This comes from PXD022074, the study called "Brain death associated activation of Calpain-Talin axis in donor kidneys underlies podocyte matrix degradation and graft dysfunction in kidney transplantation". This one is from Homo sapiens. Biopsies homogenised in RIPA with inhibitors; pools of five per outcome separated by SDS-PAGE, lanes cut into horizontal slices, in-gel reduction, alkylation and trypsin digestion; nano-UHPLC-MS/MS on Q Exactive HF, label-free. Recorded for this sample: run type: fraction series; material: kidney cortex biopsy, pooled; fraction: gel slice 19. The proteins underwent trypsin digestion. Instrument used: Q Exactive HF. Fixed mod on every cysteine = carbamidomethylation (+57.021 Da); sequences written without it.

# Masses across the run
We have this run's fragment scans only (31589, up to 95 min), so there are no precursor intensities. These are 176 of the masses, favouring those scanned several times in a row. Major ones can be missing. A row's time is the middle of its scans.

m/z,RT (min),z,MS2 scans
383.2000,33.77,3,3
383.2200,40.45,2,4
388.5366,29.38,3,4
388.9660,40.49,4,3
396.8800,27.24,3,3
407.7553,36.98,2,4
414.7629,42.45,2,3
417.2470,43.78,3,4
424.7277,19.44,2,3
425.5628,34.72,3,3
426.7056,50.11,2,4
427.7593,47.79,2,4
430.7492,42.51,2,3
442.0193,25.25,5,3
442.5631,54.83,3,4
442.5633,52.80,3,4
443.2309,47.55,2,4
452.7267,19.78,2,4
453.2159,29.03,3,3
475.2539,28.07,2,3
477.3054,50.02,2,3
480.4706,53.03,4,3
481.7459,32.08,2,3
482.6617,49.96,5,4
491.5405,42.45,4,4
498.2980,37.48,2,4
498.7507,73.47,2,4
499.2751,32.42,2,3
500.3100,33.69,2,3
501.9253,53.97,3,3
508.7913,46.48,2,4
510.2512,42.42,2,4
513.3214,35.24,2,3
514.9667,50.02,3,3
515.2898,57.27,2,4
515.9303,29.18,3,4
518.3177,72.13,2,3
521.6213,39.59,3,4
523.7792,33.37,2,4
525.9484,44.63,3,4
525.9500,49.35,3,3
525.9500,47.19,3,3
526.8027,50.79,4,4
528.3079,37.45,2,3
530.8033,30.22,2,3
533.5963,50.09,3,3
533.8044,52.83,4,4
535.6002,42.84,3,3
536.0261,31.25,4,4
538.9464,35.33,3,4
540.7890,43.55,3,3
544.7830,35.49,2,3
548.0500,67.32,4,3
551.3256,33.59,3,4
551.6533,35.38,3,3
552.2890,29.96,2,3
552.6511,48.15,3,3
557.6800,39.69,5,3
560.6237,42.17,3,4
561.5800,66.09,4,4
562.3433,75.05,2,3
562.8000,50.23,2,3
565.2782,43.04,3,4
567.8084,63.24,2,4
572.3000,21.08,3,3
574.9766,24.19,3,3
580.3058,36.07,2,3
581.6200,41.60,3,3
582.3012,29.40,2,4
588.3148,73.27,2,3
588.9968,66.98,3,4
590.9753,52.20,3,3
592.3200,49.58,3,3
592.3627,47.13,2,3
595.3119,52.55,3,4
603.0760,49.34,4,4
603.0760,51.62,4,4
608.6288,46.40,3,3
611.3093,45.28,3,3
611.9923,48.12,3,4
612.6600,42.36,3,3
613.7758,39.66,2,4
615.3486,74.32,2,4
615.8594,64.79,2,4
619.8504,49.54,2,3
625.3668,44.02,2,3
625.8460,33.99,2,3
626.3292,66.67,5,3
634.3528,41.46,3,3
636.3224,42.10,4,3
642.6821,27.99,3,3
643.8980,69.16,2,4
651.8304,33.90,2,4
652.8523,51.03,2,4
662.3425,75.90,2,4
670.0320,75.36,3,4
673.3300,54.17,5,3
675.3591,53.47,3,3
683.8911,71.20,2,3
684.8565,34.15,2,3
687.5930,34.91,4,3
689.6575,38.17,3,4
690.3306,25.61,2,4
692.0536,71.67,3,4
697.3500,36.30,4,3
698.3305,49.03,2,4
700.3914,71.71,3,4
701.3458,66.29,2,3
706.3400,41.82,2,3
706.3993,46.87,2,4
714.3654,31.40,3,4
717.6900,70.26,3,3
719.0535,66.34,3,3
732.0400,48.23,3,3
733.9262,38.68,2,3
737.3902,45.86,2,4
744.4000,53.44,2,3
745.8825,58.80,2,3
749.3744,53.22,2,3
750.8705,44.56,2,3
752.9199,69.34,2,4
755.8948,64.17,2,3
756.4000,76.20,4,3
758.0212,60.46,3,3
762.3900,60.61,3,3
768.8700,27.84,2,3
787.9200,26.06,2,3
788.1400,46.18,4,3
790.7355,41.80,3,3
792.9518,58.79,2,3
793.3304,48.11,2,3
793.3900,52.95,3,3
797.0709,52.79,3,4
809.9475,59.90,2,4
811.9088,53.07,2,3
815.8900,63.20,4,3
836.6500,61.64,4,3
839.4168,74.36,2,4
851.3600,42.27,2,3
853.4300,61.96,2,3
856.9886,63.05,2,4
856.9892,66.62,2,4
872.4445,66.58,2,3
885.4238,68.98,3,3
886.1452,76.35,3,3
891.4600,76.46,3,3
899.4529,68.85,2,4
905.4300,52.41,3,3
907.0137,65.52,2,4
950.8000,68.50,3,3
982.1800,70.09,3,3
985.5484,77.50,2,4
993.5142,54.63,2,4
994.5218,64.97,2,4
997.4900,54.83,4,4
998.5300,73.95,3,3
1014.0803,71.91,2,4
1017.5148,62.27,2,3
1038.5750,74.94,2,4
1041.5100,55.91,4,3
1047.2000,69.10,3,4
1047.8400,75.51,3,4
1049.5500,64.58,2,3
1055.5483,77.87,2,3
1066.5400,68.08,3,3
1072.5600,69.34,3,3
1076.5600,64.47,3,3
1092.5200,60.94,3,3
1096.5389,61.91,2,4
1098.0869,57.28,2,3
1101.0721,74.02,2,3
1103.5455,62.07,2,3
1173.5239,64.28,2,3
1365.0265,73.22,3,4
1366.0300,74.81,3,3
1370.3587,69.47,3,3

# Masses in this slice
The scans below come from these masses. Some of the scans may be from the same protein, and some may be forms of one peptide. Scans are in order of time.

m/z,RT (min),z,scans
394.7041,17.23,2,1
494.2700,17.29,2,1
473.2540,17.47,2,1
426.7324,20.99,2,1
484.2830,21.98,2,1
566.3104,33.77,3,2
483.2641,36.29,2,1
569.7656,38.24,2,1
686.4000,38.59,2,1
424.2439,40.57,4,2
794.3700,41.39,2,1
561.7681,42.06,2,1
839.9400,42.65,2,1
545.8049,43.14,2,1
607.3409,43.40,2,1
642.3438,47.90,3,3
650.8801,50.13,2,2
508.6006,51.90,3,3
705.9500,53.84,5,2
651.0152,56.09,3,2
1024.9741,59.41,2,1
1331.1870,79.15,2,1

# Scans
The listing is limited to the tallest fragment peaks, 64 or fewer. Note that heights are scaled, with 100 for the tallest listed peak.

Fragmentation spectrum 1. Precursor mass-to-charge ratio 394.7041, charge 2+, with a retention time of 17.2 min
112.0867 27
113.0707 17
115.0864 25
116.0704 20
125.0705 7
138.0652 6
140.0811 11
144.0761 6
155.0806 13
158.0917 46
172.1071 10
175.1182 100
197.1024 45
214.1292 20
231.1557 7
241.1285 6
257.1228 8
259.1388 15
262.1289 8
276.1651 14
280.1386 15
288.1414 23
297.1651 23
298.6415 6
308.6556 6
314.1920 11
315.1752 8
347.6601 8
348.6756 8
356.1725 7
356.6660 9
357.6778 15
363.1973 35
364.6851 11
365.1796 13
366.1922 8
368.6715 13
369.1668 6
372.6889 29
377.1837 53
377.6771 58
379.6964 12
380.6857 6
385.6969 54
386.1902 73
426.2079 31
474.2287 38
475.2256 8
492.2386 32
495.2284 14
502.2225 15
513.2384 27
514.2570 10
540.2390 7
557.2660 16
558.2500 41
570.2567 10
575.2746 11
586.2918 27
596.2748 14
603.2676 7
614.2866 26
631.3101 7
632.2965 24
Matched peaks:
ion	m/z
immonium R-NH3	112.0867
y1-NH3	158.0917
y1	175.1182
b2-NH3	241.1285
y5-H2O 2+	257.1228
b3-H2O	297.1651
b6-H2O 2+	298.6415
b3	315.1752
prec-H2O 2+	385.6969
prec-NH3 2+	386.1902
y4	474.2287
y5-H2O	513.2384
a6	586.2918
b6-H2O	596.2748
b6	614.2866
Assignment: TRGPSDR (0.75); another sequence or form (0.25)
Source protein: Telomerase reverse transcriptase (TERT, O14746), if the peptide is right

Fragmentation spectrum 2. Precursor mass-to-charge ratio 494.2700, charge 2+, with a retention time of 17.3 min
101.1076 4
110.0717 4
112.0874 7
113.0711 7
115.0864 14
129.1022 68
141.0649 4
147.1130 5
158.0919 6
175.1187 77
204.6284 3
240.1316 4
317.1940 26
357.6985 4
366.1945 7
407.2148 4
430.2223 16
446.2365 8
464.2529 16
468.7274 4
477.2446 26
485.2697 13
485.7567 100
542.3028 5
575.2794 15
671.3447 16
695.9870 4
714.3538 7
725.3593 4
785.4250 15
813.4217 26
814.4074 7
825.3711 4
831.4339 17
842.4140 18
Matched peaks:
ion	m/z
a1	101.1076
immonium R-NH3	112.0874
y1-NH3	158.0919
y1	175.1187
b2-NH3	240.1316
y3	317.1940
y6 2+	366.1945
b7 2+	407.2148
y7 2+	430.2223
y4	446.2365
prec-H2O 2+	485.2697
prec-NH3 2+	485.7567
b4	542.3028
y5	575.2794
b5	671.3447
y6-NH3	714.3538
b6-NH3	725.3593
a7	785.4250
b7	813.4217
y7-NH3	842.4140
Assignment: KQREEAAR (0.99)
Source protein: 28 kDa heat- and acid-stable phosphoprotein (PDAP1, Q13442)

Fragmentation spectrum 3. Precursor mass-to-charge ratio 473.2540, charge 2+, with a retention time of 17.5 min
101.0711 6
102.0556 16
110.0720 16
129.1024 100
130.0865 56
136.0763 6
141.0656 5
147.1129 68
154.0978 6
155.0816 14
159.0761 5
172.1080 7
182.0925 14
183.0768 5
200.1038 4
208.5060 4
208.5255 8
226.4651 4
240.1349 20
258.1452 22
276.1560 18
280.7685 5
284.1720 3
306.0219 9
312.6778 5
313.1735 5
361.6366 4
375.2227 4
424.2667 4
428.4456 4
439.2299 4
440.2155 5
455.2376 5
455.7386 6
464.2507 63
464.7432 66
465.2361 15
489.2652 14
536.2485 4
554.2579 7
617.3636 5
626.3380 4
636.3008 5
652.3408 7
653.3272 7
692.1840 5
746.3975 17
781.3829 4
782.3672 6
Matched peaks:
ion	m/z
a1	101.0711
immonium E	102.0556
y1-H2O	129.1024
y1-NH3	130.0865
y1	147.1129
a2	172.1080
b2-H2O	182.0925
b2-NH3	183.0768
b2	200.1038
y2-H2O	258.1452
y2	276.1560
y3	375.2227
b4-H2O	439.2299
b4-NH3	440.2155
prec-H2O 2+	464.2507
prec-NH3 2+	464.7432
y4	489.2652
b5-NH3	554.2579
y5	617.3636
b6-H2O	652.3408
b6-NH3	653.3272
y6	746.3975
b7-H2O	781.3829
b7-NH3	782.3672
Assignment: QAEKNVEK (0.99)
Source protein: Large ribosomal subunit protein uL13 (RPL13A, P40429)

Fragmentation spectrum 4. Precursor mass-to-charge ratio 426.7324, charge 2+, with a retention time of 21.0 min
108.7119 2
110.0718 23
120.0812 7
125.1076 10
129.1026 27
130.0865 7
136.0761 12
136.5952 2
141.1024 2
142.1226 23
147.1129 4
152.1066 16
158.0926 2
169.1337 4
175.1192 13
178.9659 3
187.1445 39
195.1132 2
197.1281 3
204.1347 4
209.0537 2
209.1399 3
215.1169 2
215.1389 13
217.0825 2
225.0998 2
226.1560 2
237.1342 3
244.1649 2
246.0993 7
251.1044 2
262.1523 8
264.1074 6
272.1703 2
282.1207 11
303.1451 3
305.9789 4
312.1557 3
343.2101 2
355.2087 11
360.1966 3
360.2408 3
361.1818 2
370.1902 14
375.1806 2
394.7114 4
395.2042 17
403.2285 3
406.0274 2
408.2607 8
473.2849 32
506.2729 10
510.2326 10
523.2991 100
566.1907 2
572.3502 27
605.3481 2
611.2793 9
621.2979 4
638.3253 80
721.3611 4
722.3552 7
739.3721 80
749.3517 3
Matched peaks:
ion	m/z
y1-H2O	129.1026
y1-NH3	130.0865
immonium Y	136.0761
y1	147.1129
a2	187.1445
b2-H2O	197.1281
y2	204.1347
b2	215.1389
internal-TD	217.0825
y4 2+	262.1523
b3-H2O	312.1557
y3-NH3	343.2101
y6-H2O 2+	361.1818
y6 2+	370.1902
y4-NH3	506.2729
y4	523.2991
y5-NH3	621.2979
y5	638.3253
y6-H2O	721.3611
y6	739.3721
Assignment: LTDYRGK (0.99)
Source protein: Peroxiredoxin-4 (PRDX4, Q13162)

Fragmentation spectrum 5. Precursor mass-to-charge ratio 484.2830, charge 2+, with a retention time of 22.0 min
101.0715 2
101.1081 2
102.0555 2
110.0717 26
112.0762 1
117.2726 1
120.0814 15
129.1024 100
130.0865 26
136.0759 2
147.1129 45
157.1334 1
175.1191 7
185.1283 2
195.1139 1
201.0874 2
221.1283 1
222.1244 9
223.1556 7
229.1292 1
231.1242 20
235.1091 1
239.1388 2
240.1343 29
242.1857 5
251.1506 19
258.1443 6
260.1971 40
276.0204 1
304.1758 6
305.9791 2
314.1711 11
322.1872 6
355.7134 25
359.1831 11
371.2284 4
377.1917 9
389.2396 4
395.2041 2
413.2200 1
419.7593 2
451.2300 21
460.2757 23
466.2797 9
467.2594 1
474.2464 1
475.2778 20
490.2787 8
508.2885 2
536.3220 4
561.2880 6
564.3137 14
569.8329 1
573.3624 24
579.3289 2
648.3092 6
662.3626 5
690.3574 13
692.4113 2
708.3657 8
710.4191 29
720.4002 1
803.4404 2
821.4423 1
Matched peaks:
ion	m/z
immonium K	101.1081
a1	102.0555
immonium H	110.0717
y1-H2O	129.1024
y1-NH3	130.0865
y1	147.1129
internal-LA-CO	157.1334
internal-LA	185.1283
internal-AE	201.0874
internal-HL-CO	223.1556
b2-H2O	240.1343
y2-H2O	242.1857
internal-HL	251.1506
b2	258.1443
y2	260.1971
internal-LAE	314.1711
internal-HLA	322.1872
y6 2+	355.7134
y3-H2O	371.2284
b3-H2O	377.1917
y3	389.2396
b3	395.2041
y7 2+	419.7593
internal-HLAE	451.2300
y4	460.2757
prec-H2O 2+	475.2778
b4-H2O	490.2787
b4	508.2885
y5	573.3624
b5	579.3289
b6-H2O	690.3574
y6-H2O	692.4113
b6	708.3657
y6	710.4191
b7-H2O	803.4404
Assignment: EKHLAEIK (0.99)
Source protein: Tumor protein D52 (TPD52, P55327)

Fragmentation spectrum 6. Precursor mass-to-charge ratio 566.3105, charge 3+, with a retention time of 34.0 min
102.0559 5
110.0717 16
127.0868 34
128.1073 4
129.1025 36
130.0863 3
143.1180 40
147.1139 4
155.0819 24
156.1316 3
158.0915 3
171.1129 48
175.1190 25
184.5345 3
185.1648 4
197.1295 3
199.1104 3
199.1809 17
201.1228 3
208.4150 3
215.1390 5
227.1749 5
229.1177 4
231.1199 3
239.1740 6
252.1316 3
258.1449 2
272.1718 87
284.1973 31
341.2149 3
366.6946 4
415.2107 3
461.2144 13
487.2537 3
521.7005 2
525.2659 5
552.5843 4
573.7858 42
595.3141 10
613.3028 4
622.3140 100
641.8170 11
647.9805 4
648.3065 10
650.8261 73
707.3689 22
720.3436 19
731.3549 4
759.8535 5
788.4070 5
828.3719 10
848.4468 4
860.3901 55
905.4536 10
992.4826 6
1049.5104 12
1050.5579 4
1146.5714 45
Matched peaks:
ion	m/z
internal-GP-CO	127.0868
a2	143.1180
internal-GP	155.0819
y1-NH3	158.0915
b2	171.1129
y1	175.1190
internal-IL-CO	199.1809
internal-TV	201.1228
internal-IL	227.1749
internal-GTV	258.1449
b3	284.1973
y10 2+	525.2659
y11 2+	573.7858
y12-H2O 2+	613.3028
y12 2+	622.3140
y13-H2O 2+	641.8170
y13 2+	650.8261
y14 2+	707.3689
y6	720.3436
y7	848.4468
y8	905.4536
y9	992.4826
y10	1049.5104
y11	1146.5714
Assignment: AVILGPPGSGKGTVCQR (0.99)
Source protein: Adenylate kinase 4, mitochondrial (AK4, P27144)

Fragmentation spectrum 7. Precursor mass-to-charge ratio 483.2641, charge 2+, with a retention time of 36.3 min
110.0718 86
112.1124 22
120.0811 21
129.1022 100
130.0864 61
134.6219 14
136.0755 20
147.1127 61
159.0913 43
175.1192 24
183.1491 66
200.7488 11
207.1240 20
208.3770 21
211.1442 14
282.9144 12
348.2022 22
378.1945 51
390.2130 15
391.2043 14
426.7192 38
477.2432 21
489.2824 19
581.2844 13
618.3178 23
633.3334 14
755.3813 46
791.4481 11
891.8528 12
Matched peaks:
ion	m/z
immonium H	110.0718
a1	112.1124
y1-H2O	129.1022
y1-NH3	130.0864
y1	147.1127
immonium W	159.0913
a2	183.1491
b2	211.1442
b3	348.2022
y6 2+	378.1945
y3	390.2130
b4	477.2432
y4	489.2824
y5	618.3178
b6	633.3334
y6	755.3813
Assignment: (+26)-LAHEVGWK (0.75); another sequence or form (0.25)
Source protein: Large ribosomal subunit protein uL13 (RPL13A, P40429), if the peptide is right

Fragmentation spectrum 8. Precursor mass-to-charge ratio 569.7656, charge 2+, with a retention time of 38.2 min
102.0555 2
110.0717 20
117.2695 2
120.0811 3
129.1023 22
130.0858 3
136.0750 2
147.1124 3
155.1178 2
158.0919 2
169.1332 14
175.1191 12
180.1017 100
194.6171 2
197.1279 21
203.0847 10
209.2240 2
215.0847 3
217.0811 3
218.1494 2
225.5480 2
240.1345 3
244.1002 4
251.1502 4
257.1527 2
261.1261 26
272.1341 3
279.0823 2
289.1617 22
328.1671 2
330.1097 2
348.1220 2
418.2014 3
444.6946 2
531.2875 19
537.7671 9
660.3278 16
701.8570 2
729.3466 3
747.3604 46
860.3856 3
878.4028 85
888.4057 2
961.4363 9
Matched peaks:
ion	m/z
immonium E	102.0555
y1-NH3	158.0919
y1	175.1191
b2-CH4SO	197.1279
internal-SE	217.0811
b2	261.1261
y2-NH3	272.1341
internal-M(ox)M	279.0823
y2	289.1617
b3-CH4SO	328.1671
internal-MSE-H2O	330.1097
internal-MSE	348.1220
y3	418.2014
y4	531.2875
prec-CH4SO 2+	537.7671
y5	660.3278
y6-H2O	729.3466
y6	747.3604
y7-H2O	860.3856
y7	878.4028
y8-CH4SO	961.4363
Assignment: LM(ox)MSELENR (0.99)
Source protein: Adenylate kinase 4, mitochondrial (AK4, P27144)

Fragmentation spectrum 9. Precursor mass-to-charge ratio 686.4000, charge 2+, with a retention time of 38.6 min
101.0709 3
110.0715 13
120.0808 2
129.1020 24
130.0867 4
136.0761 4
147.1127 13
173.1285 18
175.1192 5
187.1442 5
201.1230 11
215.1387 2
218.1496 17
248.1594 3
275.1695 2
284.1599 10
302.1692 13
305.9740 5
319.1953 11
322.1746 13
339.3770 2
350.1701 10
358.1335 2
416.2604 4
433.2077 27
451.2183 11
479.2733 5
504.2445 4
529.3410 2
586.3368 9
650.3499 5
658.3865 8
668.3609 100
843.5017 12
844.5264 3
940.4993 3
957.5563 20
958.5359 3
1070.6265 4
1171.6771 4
Matched peaks:
ion	m/z
immonium Q	101.0709
a2	173.1285
y1	175.1192
b2	201.1230
b3-H2O	284.1599
b3	302.1692
y8 2+	479.2733
y4	529.3410
y10 2+	586.3368
y5	658.3865
y7	843.5017
y8	957.5563
y9	1070.6265
y10	1171.6771
Assignment: SLTINGKEQLLR (0.99)
Source protein: Isoform B of DnaJ homolog subfamily B member 6 (DNAJB6, O75190-2)

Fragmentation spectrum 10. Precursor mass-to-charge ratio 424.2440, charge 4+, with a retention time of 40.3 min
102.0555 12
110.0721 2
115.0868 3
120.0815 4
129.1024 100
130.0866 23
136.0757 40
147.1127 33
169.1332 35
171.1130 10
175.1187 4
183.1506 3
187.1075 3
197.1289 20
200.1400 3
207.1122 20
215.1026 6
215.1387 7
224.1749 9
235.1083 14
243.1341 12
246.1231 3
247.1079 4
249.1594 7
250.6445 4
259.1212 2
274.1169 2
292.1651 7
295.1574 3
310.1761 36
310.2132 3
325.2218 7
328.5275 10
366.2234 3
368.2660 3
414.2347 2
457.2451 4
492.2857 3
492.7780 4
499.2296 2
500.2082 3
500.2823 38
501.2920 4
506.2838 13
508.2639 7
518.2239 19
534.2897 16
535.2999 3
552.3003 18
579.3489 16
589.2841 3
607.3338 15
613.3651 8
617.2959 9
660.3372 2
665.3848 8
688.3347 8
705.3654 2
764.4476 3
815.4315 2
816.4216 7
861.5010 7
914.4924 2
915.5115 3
Matched peaks:
ion	m/z
immonium E	102.0555
y1-H2O	129.1024
y1-NH3	130.0866
immonium Y	136.0757
y1	147.1127
b4-H2O 2+	259.1212
b2-H2O	274.1169
y2-H2O	292.1651
y2	310.1761
internal-PVI	310.2132
internal-KPV	325.2218
internal-KDVA	414.2347
b8-NH3 2+	457.2451
b9-H2O 2+	506.2838
b4-NH3	518.2239
y4-H2O	534.2897
y4	552.3003
b5-NH3	617.2959
y5	665.3848
b6-NH3	688.3347
b6	705.3654
y6	764.4476
b7-H2O	815.4315
b7-NH3	816.4216
y7	861.5010
Assignment: QYKDVAKPVIELYK (0.99)
Source protein: Adenylate kinase 4, mitochondrial (AK4, P27144)

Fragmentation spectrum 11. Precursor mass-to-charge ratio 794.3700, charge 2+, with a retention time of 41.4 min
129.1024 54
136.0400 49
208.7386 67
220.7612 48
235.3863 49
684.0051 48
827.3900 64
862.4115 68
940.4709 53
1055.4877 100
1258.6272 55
Matched peaks:
ion	m/z
y1-H2O	129.1024
y7	827.3900
y8	940.4709
y9	1055.4877
Assignment: AADQFDIYSSQQSK (0.60); another sequence or form (0.40)
Source protein: UPF0461 protein C5orf24 (C5orf24, Q7Z6I8), if the peptide is right

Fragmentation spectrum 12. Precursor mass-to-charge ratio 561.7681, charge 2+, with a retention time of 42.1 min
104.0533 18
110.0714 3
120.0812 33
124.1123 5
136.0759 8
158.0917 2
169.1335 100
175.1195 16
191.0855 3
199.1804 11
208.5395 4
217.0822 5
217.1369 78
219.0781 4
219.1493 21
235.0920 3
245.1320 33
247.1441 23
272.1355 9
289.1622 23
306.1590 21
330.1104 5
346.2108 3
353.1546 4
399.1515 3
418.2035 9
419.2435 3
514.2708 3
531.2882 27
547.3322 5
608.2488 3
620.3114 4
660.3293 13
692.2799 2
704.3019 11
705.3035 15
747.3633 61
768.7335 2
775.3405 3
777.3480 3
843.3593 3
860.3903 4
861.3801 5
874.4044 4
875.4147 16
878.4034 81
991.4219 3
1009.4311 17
Relative to scan 8, this peptide measures about 15.99 Da lighter. The peaks in common include that scan's y1, y2, y3, y4, y5, y6 and y7. Moved by the same mass: scan 8's b2 to 245.1320.
Matched peaks:
ion	m/z
immonium M	104.0533
y1-NH3	158.0917
y1	175.1195
internal-MS-CO	191.0855
internal-SE	217.0822
a2	217.1369
internal-MS	219.0781
b2	245.1320
y2-NH3	272.1355
y2	289.1622
y3	418.2035
y4	531.2882
y5	660.3293
y6	747.3633
y7-H2O	860.3903
y7-NH3	861.3801
y7	878.4034
Assignment: LMMSELENR (0.99)
Source protein: Adenylate kinase 4, mitochondrial (AK4, P27144)

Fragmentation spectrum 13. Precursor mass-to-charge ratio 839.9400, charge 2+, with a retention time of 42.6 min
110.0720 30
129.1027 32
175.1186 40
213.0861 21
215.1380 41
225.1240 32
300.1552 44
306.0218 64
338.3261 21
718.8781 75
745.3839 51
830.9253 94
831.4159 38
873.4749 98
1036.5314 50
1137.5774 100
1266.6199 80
Matched peaks:
ion	m/z
y1	175.1186
a2	215.1380
b2-H2O	225.1240
b3	300.1552
y12 2+	718.8781
y6	745.3839
prec-H2O 2+	830.9253
prec-NH3 2+	831.4159
y7	873.4749
y8	1036.5314
y9	1137.5774
y10	1266.6199
Assignment: ELGLETYKVNEVER (0.99)
Source protein: Amine oxidase [flavin-containing] B (MAOB, P27338)

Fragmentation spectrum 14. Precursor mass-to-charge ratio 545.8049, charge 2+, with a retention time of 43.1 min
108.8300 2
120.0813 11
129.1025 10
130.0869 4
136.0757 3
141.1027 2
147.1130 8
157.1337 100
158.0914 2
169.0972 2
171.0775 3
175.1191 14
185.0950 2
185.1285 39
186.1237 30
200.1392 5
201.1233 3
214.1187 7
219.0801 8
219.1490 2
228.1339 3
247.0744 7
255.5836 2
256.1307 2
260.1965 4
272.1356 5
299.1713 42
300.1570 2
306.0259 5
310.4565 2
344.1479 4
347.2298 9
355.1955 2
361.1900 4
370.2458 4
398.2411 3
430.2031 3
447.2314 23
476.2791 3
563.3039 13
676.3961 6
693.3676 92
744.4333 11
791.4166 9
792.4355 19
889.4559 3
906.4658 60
Matched peaks:
ion	m/z
immonium F	120.0813
a2	157.1337
y1-NH3	158.0914
y1	175.1191
b2	185.1285
internal-NV-CO	186.1237
internal-IN-CO	200.1392
internal-NV	214.1187
internal-IN	228.1339
y2-NH3	272.1356
b3	299.1713
internal-NVF	361.1900
a4	370.2458
b4	398.2411
y4-NH3	430.2031
y4	447.2314
y6	693.3676
y7	792.4355
y8-NH3	889.4559
Assignment: AINVFVSANR (0.99)
Source protein: Programmed cell death protein 10 (PDCD10, Q9BUL8)
Likely also present: ALDDISESIK (2+), giving y1 147.1130, y2 260.1965, b3 300.1570, y3 347.2298, y5 563.3039, y7 791.4166

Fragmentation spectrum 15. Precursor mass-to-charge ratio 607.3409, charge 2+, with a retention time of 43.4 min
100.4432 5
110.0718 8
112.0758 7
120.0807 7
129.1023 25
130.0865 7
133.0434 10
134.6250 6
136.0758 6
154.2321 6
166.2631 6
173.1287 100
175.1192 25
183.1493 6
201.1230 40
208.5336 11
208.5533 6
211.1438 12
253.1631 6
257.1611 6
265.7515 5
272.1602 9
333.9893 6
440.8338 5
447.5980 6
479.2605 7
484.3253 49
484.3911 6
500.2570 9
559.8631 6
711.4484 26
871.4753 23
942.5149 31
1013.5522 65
Matched peaks:
ion	m/z
immonium C(cam)	133.0434
a2	173.1287
y1	175.1192
internal-LP-CO	183.1493
b2	201.1230
internal-LP	211.1438
y2-NH3	257.1611
b3	272.1602
y4	484.3253
y6	711.4484
y7	871.4753
y8	942.5149
y9	1013.5522
Assignment: TVAACNLPIVR (0.99)
Source protein: Protein AMBP (AMBP, P02760)

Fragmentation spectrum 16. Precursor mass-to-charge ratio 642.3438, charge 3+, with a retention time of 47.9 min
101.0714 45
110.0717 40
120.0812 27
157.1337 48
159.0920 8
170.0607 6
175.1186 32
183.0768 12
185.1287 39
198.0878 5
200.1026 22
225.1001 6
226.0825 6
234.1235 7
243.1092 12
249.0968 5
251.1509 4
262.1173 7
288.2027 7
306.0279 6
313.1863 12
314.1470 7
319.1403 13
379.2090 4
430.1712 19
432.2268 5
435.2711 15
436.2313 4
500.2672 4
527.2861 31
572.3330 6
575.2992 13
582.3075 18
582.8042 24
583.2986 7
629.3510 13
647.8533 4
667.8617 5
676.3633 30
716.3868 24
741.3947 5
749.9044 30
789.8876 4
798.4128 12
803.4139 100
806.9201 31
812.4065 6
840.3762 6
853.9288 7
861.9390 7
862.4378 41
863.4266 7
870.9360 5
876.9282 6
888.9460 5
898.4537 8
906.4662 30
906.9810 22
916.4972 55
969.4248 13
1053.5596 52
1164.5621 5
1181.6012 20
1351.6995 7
Matched peaks:
ion	m/z
immonium Q	101.0714
immonium H	110.0717
immonium F	120.0812
a2	157.1337
y1	175.1186
b2	185.1287
internal-AQ	200.1026
internal-NF-CO	234.1235
internal-QN	243.1092
internal-HL	251.1509
internal-NF	262.1173
y2	288.2027
b3	313.1863
internal-AQN	314.1470
internal-NFG	319.1403
internal-LQH	379.2090
internal-NFGL	432.2268
y3	435.2711
internal-GLQH	436.2313
y9 2+	527.2861
y4	572.3330
y10-H2O 2+	582.3075
y10-NH3 2+	582.8042
y5	629.3510
y11 2+	647.8533
y12 2+	676.3633
y6	716.3868
y13 2+	749.9044
y14-NH3 2+	798.4128
y7	803.4139
y14 2+	806.9201
y15-H2O 2+	861.9390
y15-NH3 2+	862.4378
y16 2+	906.4662
y8	916.4972
y9	1053.5596
Assignment: IAQNFGLQHLSSGHFLR (0.99)
Source protein: Adenylate kinase 4, mitochondrial (AK4, P27144)

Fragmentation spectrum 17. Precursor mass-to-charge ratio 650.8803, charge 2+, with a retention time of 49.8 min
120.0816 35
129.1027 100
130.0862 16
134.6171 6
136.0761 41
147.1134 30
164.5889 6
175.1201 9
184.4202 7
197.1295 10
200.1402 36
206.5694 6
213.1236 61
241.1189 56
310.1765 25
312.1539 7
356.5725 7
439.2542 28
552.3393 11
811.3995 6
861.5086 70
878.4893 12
Relative to scan 10, the neutral mass is about 393.20 Da lighter. Recurring here: scan 10's y1, y2 and y7.
Matched peaks:
ion	m/z
y1-H2O	129.1027
y1-NH3	130.0862
immonium Y	136.0761
y1	147.1134
internal-PV	197.1295
internal-AK	200.1402
a2	213.1236
b2	241.1189
y2	310.1765
b3	312.1539
internal-PVIE	439.2542
internal-PVIEL	552.3393
y7	861.5086
b8	878.4893
Assignment: (+26)-DVAKPVIELYK (0.80); another sequence or form (0.20)
Source protein: Adenylate kinase 4, mitochondrial (AK4, P27144), if the peptide is right

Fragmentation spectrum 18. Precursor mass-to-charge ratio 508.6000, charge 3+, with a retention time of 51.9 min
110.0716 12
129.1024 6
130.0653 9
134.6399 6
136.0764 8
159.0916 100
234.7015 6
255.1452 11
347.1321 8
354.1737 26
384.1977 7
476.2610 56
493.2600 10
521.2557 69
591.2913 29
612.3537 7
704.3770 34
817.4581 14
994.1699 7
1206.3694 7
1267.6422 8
Matched peaks:
ion	m/z
immonium H	110.0716
immonium W	159.0916
y2-NH3	255.1452
b5 2+	354.1737
b3	384.1977
y4	476.2610
y8-H2O 2+	493.2600
b4	521.2557
y5	591.2913
y6	704.3770
y7	817.4581
Assignment: (ac)-RGQHWLLDGFPR (0.85); another sequence or form (0.15)
Source protein: Adenylate kinase 4, mitochondrial (AK4, P27144)

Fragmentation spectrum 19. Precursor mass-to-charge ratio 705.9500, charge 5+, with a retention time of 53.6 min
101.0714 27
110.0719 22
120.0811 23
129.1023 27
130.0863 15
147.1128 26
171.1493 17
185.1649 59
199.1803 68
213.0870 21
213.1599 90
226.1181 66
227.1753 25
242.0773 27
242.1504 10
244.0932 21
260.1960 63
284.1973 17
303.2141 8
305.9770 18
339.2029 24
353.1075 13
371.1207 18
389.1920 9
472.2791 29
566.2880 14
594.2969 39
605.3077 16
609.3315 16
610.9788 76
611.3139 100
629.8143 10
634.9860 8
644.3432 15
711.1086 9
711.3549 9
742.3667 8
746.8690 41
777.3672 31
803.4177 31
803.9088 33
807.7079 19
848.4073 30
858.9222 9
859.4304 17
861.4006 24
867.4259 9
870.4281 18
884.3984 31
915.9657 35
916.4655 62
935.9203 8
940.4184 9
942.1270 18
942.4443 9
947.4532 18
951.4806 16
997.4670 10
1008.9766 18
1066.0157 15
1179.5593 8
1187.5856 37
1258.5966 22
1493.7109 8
Matched peaks:
ion	m/z
immonium Q	101.0714
immonium H	110.0719
immonium F	120.0811
y1-H2O	129.1023
y1-NH3	130.0863
y1	147.1128
a2	199.1803
internal-GAP	226.1181
b2	227.1753
y2	260.1960
y4	472.2791
y5	609.3315
y7	884.3984
b18 2+	916.4655
y8	997.4670
y17 2+	1008.9766
y20 2+	1179.5593
y10	1258.5966
Assignment: LLQDSGAPDGTLN(deam)IIHGQHEAVNFICDHPDIK (0.40); LLQDSGAPDGTLNIIHGQHEAVNFICDHPDIK picked at isotope +1 (0.40); another sequence or form (0.20)
Source protein: Methylmalonate-semialdehyde/malonate-semialdehyde dehydrogenase [acylating], mitochondrial (ALDH6A1, Q02252), if the peptide is right

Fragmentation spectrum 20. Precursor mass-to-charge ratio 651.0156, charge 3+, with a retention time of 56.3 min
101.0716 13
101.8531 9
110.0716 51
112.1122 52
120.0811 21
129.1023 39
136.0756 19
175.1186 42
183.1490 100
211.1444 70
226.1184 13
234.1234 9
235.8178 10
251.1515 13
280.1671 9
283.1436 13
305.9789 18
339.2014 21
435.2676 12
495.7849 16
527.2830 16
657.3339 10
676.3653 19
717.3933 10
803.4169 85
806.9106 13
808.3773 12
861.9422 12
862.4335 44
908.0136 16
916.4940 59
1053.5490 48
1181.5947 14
Against scan 16, the neutral mass is about 26.02 Da heavier. Recurring here: that scan's y1, y3, y7, y8, y9, y9 2+, y12 2+ and y14 2+. Moved by the same mass: that scan's b2 to 211.1444, b3 to 339.2014.
Matched peaks:
ion	m/z
immonium Q	101.0716
immonium H	110.0716
a1	112.1122
immonium F	120.0811
y1	175.1186
a2	183.1490
b2	211.1444
internal-HL	251.1515
b3	339.2014
y3	435.2676
y9 2+	527.2830
b6	657.3339
y12 2+	676.3653
y7	803.4169
y14 2+	806.9106
y15-H2O 2+	861.9422
y15-NH3 2+	862.4335
y8	916.4940
y9	1053.5490
y10	1181.5947
Assignment: (+26)-IAQNFGLQHLSSGHFLR (0.85); another sequence or form (0.15)
Source protein: Adenylate kinase 4, mitochondrial (AK4, P27144)

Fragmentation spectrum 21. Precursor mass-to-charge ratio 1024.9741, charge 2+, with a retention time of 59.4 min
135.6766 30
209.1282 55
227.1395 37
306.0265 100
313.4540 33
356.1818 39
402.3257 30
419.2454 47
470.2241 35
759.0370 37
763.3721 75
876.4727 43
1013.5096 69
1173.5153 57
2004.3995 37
Matched peaks:
ion	m/z
b2-H2O	209.1282
b2	227.1395
b3	356.1818
y3	419.2454
b4	470.2241
y7	763.3721
y8	876.4727
y9	1013.5096
Assignment: (ac)-LAENFCVCHLATGDMLR (0.40); another sequence or form (0.60)
Source protein: Adenylate kinase 2, mitochondrial (AK2, P54819), if the peptide is right

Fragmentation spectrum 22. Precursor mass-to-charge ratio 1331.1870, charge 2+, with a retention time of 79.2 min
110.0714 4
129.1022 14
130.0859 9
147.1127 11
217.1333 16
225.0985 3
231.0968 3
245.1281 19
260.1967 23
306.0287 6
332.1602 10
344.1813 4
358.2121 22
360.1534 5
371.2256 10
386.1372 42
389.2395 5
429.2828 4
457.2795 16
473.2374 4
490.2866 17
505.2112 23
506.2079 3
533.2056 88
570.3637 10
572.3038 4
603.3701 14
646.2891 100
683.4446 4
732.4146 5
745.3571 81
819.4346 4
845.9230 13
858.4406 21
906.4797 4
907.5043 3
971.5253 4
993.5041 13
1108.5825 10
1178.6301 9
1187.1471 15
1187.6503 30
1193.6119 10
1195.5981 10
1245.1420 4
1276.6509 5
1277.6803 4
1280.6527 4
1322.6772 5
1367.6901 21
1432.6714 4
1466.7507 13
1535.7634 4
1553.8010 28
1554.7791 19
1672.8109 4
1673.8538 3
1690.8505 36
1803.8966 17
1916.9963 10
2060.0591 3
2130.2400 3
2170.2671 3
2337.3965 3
Matched peaks:
ion	m/z
immonium H	110.0714
y1-H2O	129.1022
y1-NH3	130.0859
y1	147.1127
internal-PF-CO	217.1333
internal-HS	225.0985
internal-TE	231.0968
internal-PF	245.1281
y2	260.1967
internal-ELT	344.1813
internal-PFL	358.2121
internal-DPF	360.1534
y3-H2O	371.2256
b3	386.1372
y3	389.2395
internal-PFLV	457.2795
internal-DPFL	473.2374
y4	490.2866
a4	505.2112
b4	533.2056
internal-PFLVL	570.3637
y5	603.3701
b5	646.2891
internal-PFLVLL	683.4446
y6	732.4146
b6	745.3571
y7	819.4346
y16 2+	845.9230
b7	858.4406
y8	906.4797
b8	971.5253
y9	993.5041
b9	1108.5825
y22-NH3 2+	1178.6301
y22 2+	1187.1471
y22 2+ M+1	1187.6503
y11	1193.6119
y12	1280.6527
prec-NH3 2+	1322.6772
y13	1367.6901
y14	1466.7507
y15-H2O	1535.7634
y15	1553.8010
y16	1690.8505
y18	1916.9963
Assignment: (ac)-MDPFLVLLHSVSSSLSSSELTELK (0.99)
Source protein: FAS-associated death domain protein (FADD, Q13158)

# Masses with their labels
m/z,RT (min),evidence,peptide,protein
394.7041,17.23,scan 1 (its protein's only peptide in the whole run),TRGPSDR (uncertain),"TERT, if the peptide is right (rests on one peptide)"
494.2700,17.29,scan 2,KQREEAAR,PDAP1
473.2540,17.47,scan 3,QAEKNVEK,RPL13A
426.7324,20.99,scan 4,LTDYRGK,PRDX4
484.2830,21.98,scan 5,EKHLAEIK,TPD52
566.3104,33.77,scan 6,AVILGPPGSGKGTVCQR,AK4
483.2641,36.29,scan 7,(+26)-LAHEVGWK (uncertain),"RPL13A, if the peptide is right"
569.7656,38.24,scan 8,LM(ox)MSELENR,AK4
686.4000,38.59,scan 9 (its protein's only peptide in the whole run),SLTINGKEQLLR,DNAJB6 (rests on one peptide)
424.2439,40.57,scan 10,QYKDVAKPVIELYK,AK4
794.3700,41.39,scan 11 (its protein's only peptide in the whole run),AADQFDIYSSQQSK (uncertain),"C5orf24, if the peptide is right (rests on one peptide)"
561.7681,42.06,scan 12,LMMSELENR,AK4
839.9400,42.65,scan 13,ELGLETYKVNEVER,MAOB
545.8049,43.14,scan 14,AINVFVSANR,PDCD10
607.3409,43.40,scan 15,TVAACNLPIVR,AMBP
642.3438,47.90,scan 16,IAQNFGLQHLSSGHFLR,AK4
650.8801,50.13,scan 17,(+26)-DVAKPVIELYK (uncertain),"AK4, if the peptide is right"
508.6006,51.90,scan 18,(ac)-RGQHWLLDGFPR,AK4
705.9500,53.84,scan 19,LLQDSGAPDGTLN(deam)IIHGQHEAVNFICDHPDIK (only a guess),"ALDH6A1, if the peptide is right"
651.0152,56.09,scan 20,(+26)-IAQNFGLQHLSSGHFLR,AK4
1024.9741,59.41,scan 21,(ac)-LAENFCVCHLATGDMLR (only a guess),"AK2, if the peptide is right"
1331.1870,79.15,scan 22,(ac)-MDPFLVLLHSVSSSLSSSELTELK,FADD

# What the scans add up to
- Scans 6, 8, 10, 12, 16, 18 and 20: 5 peptides of Adenylate kinase 4, mitochondrial (AK4, P27144). These scans cover residues 8-41, 72-92 and 173-186 of its 223 residues. Scan 17 may belong here too.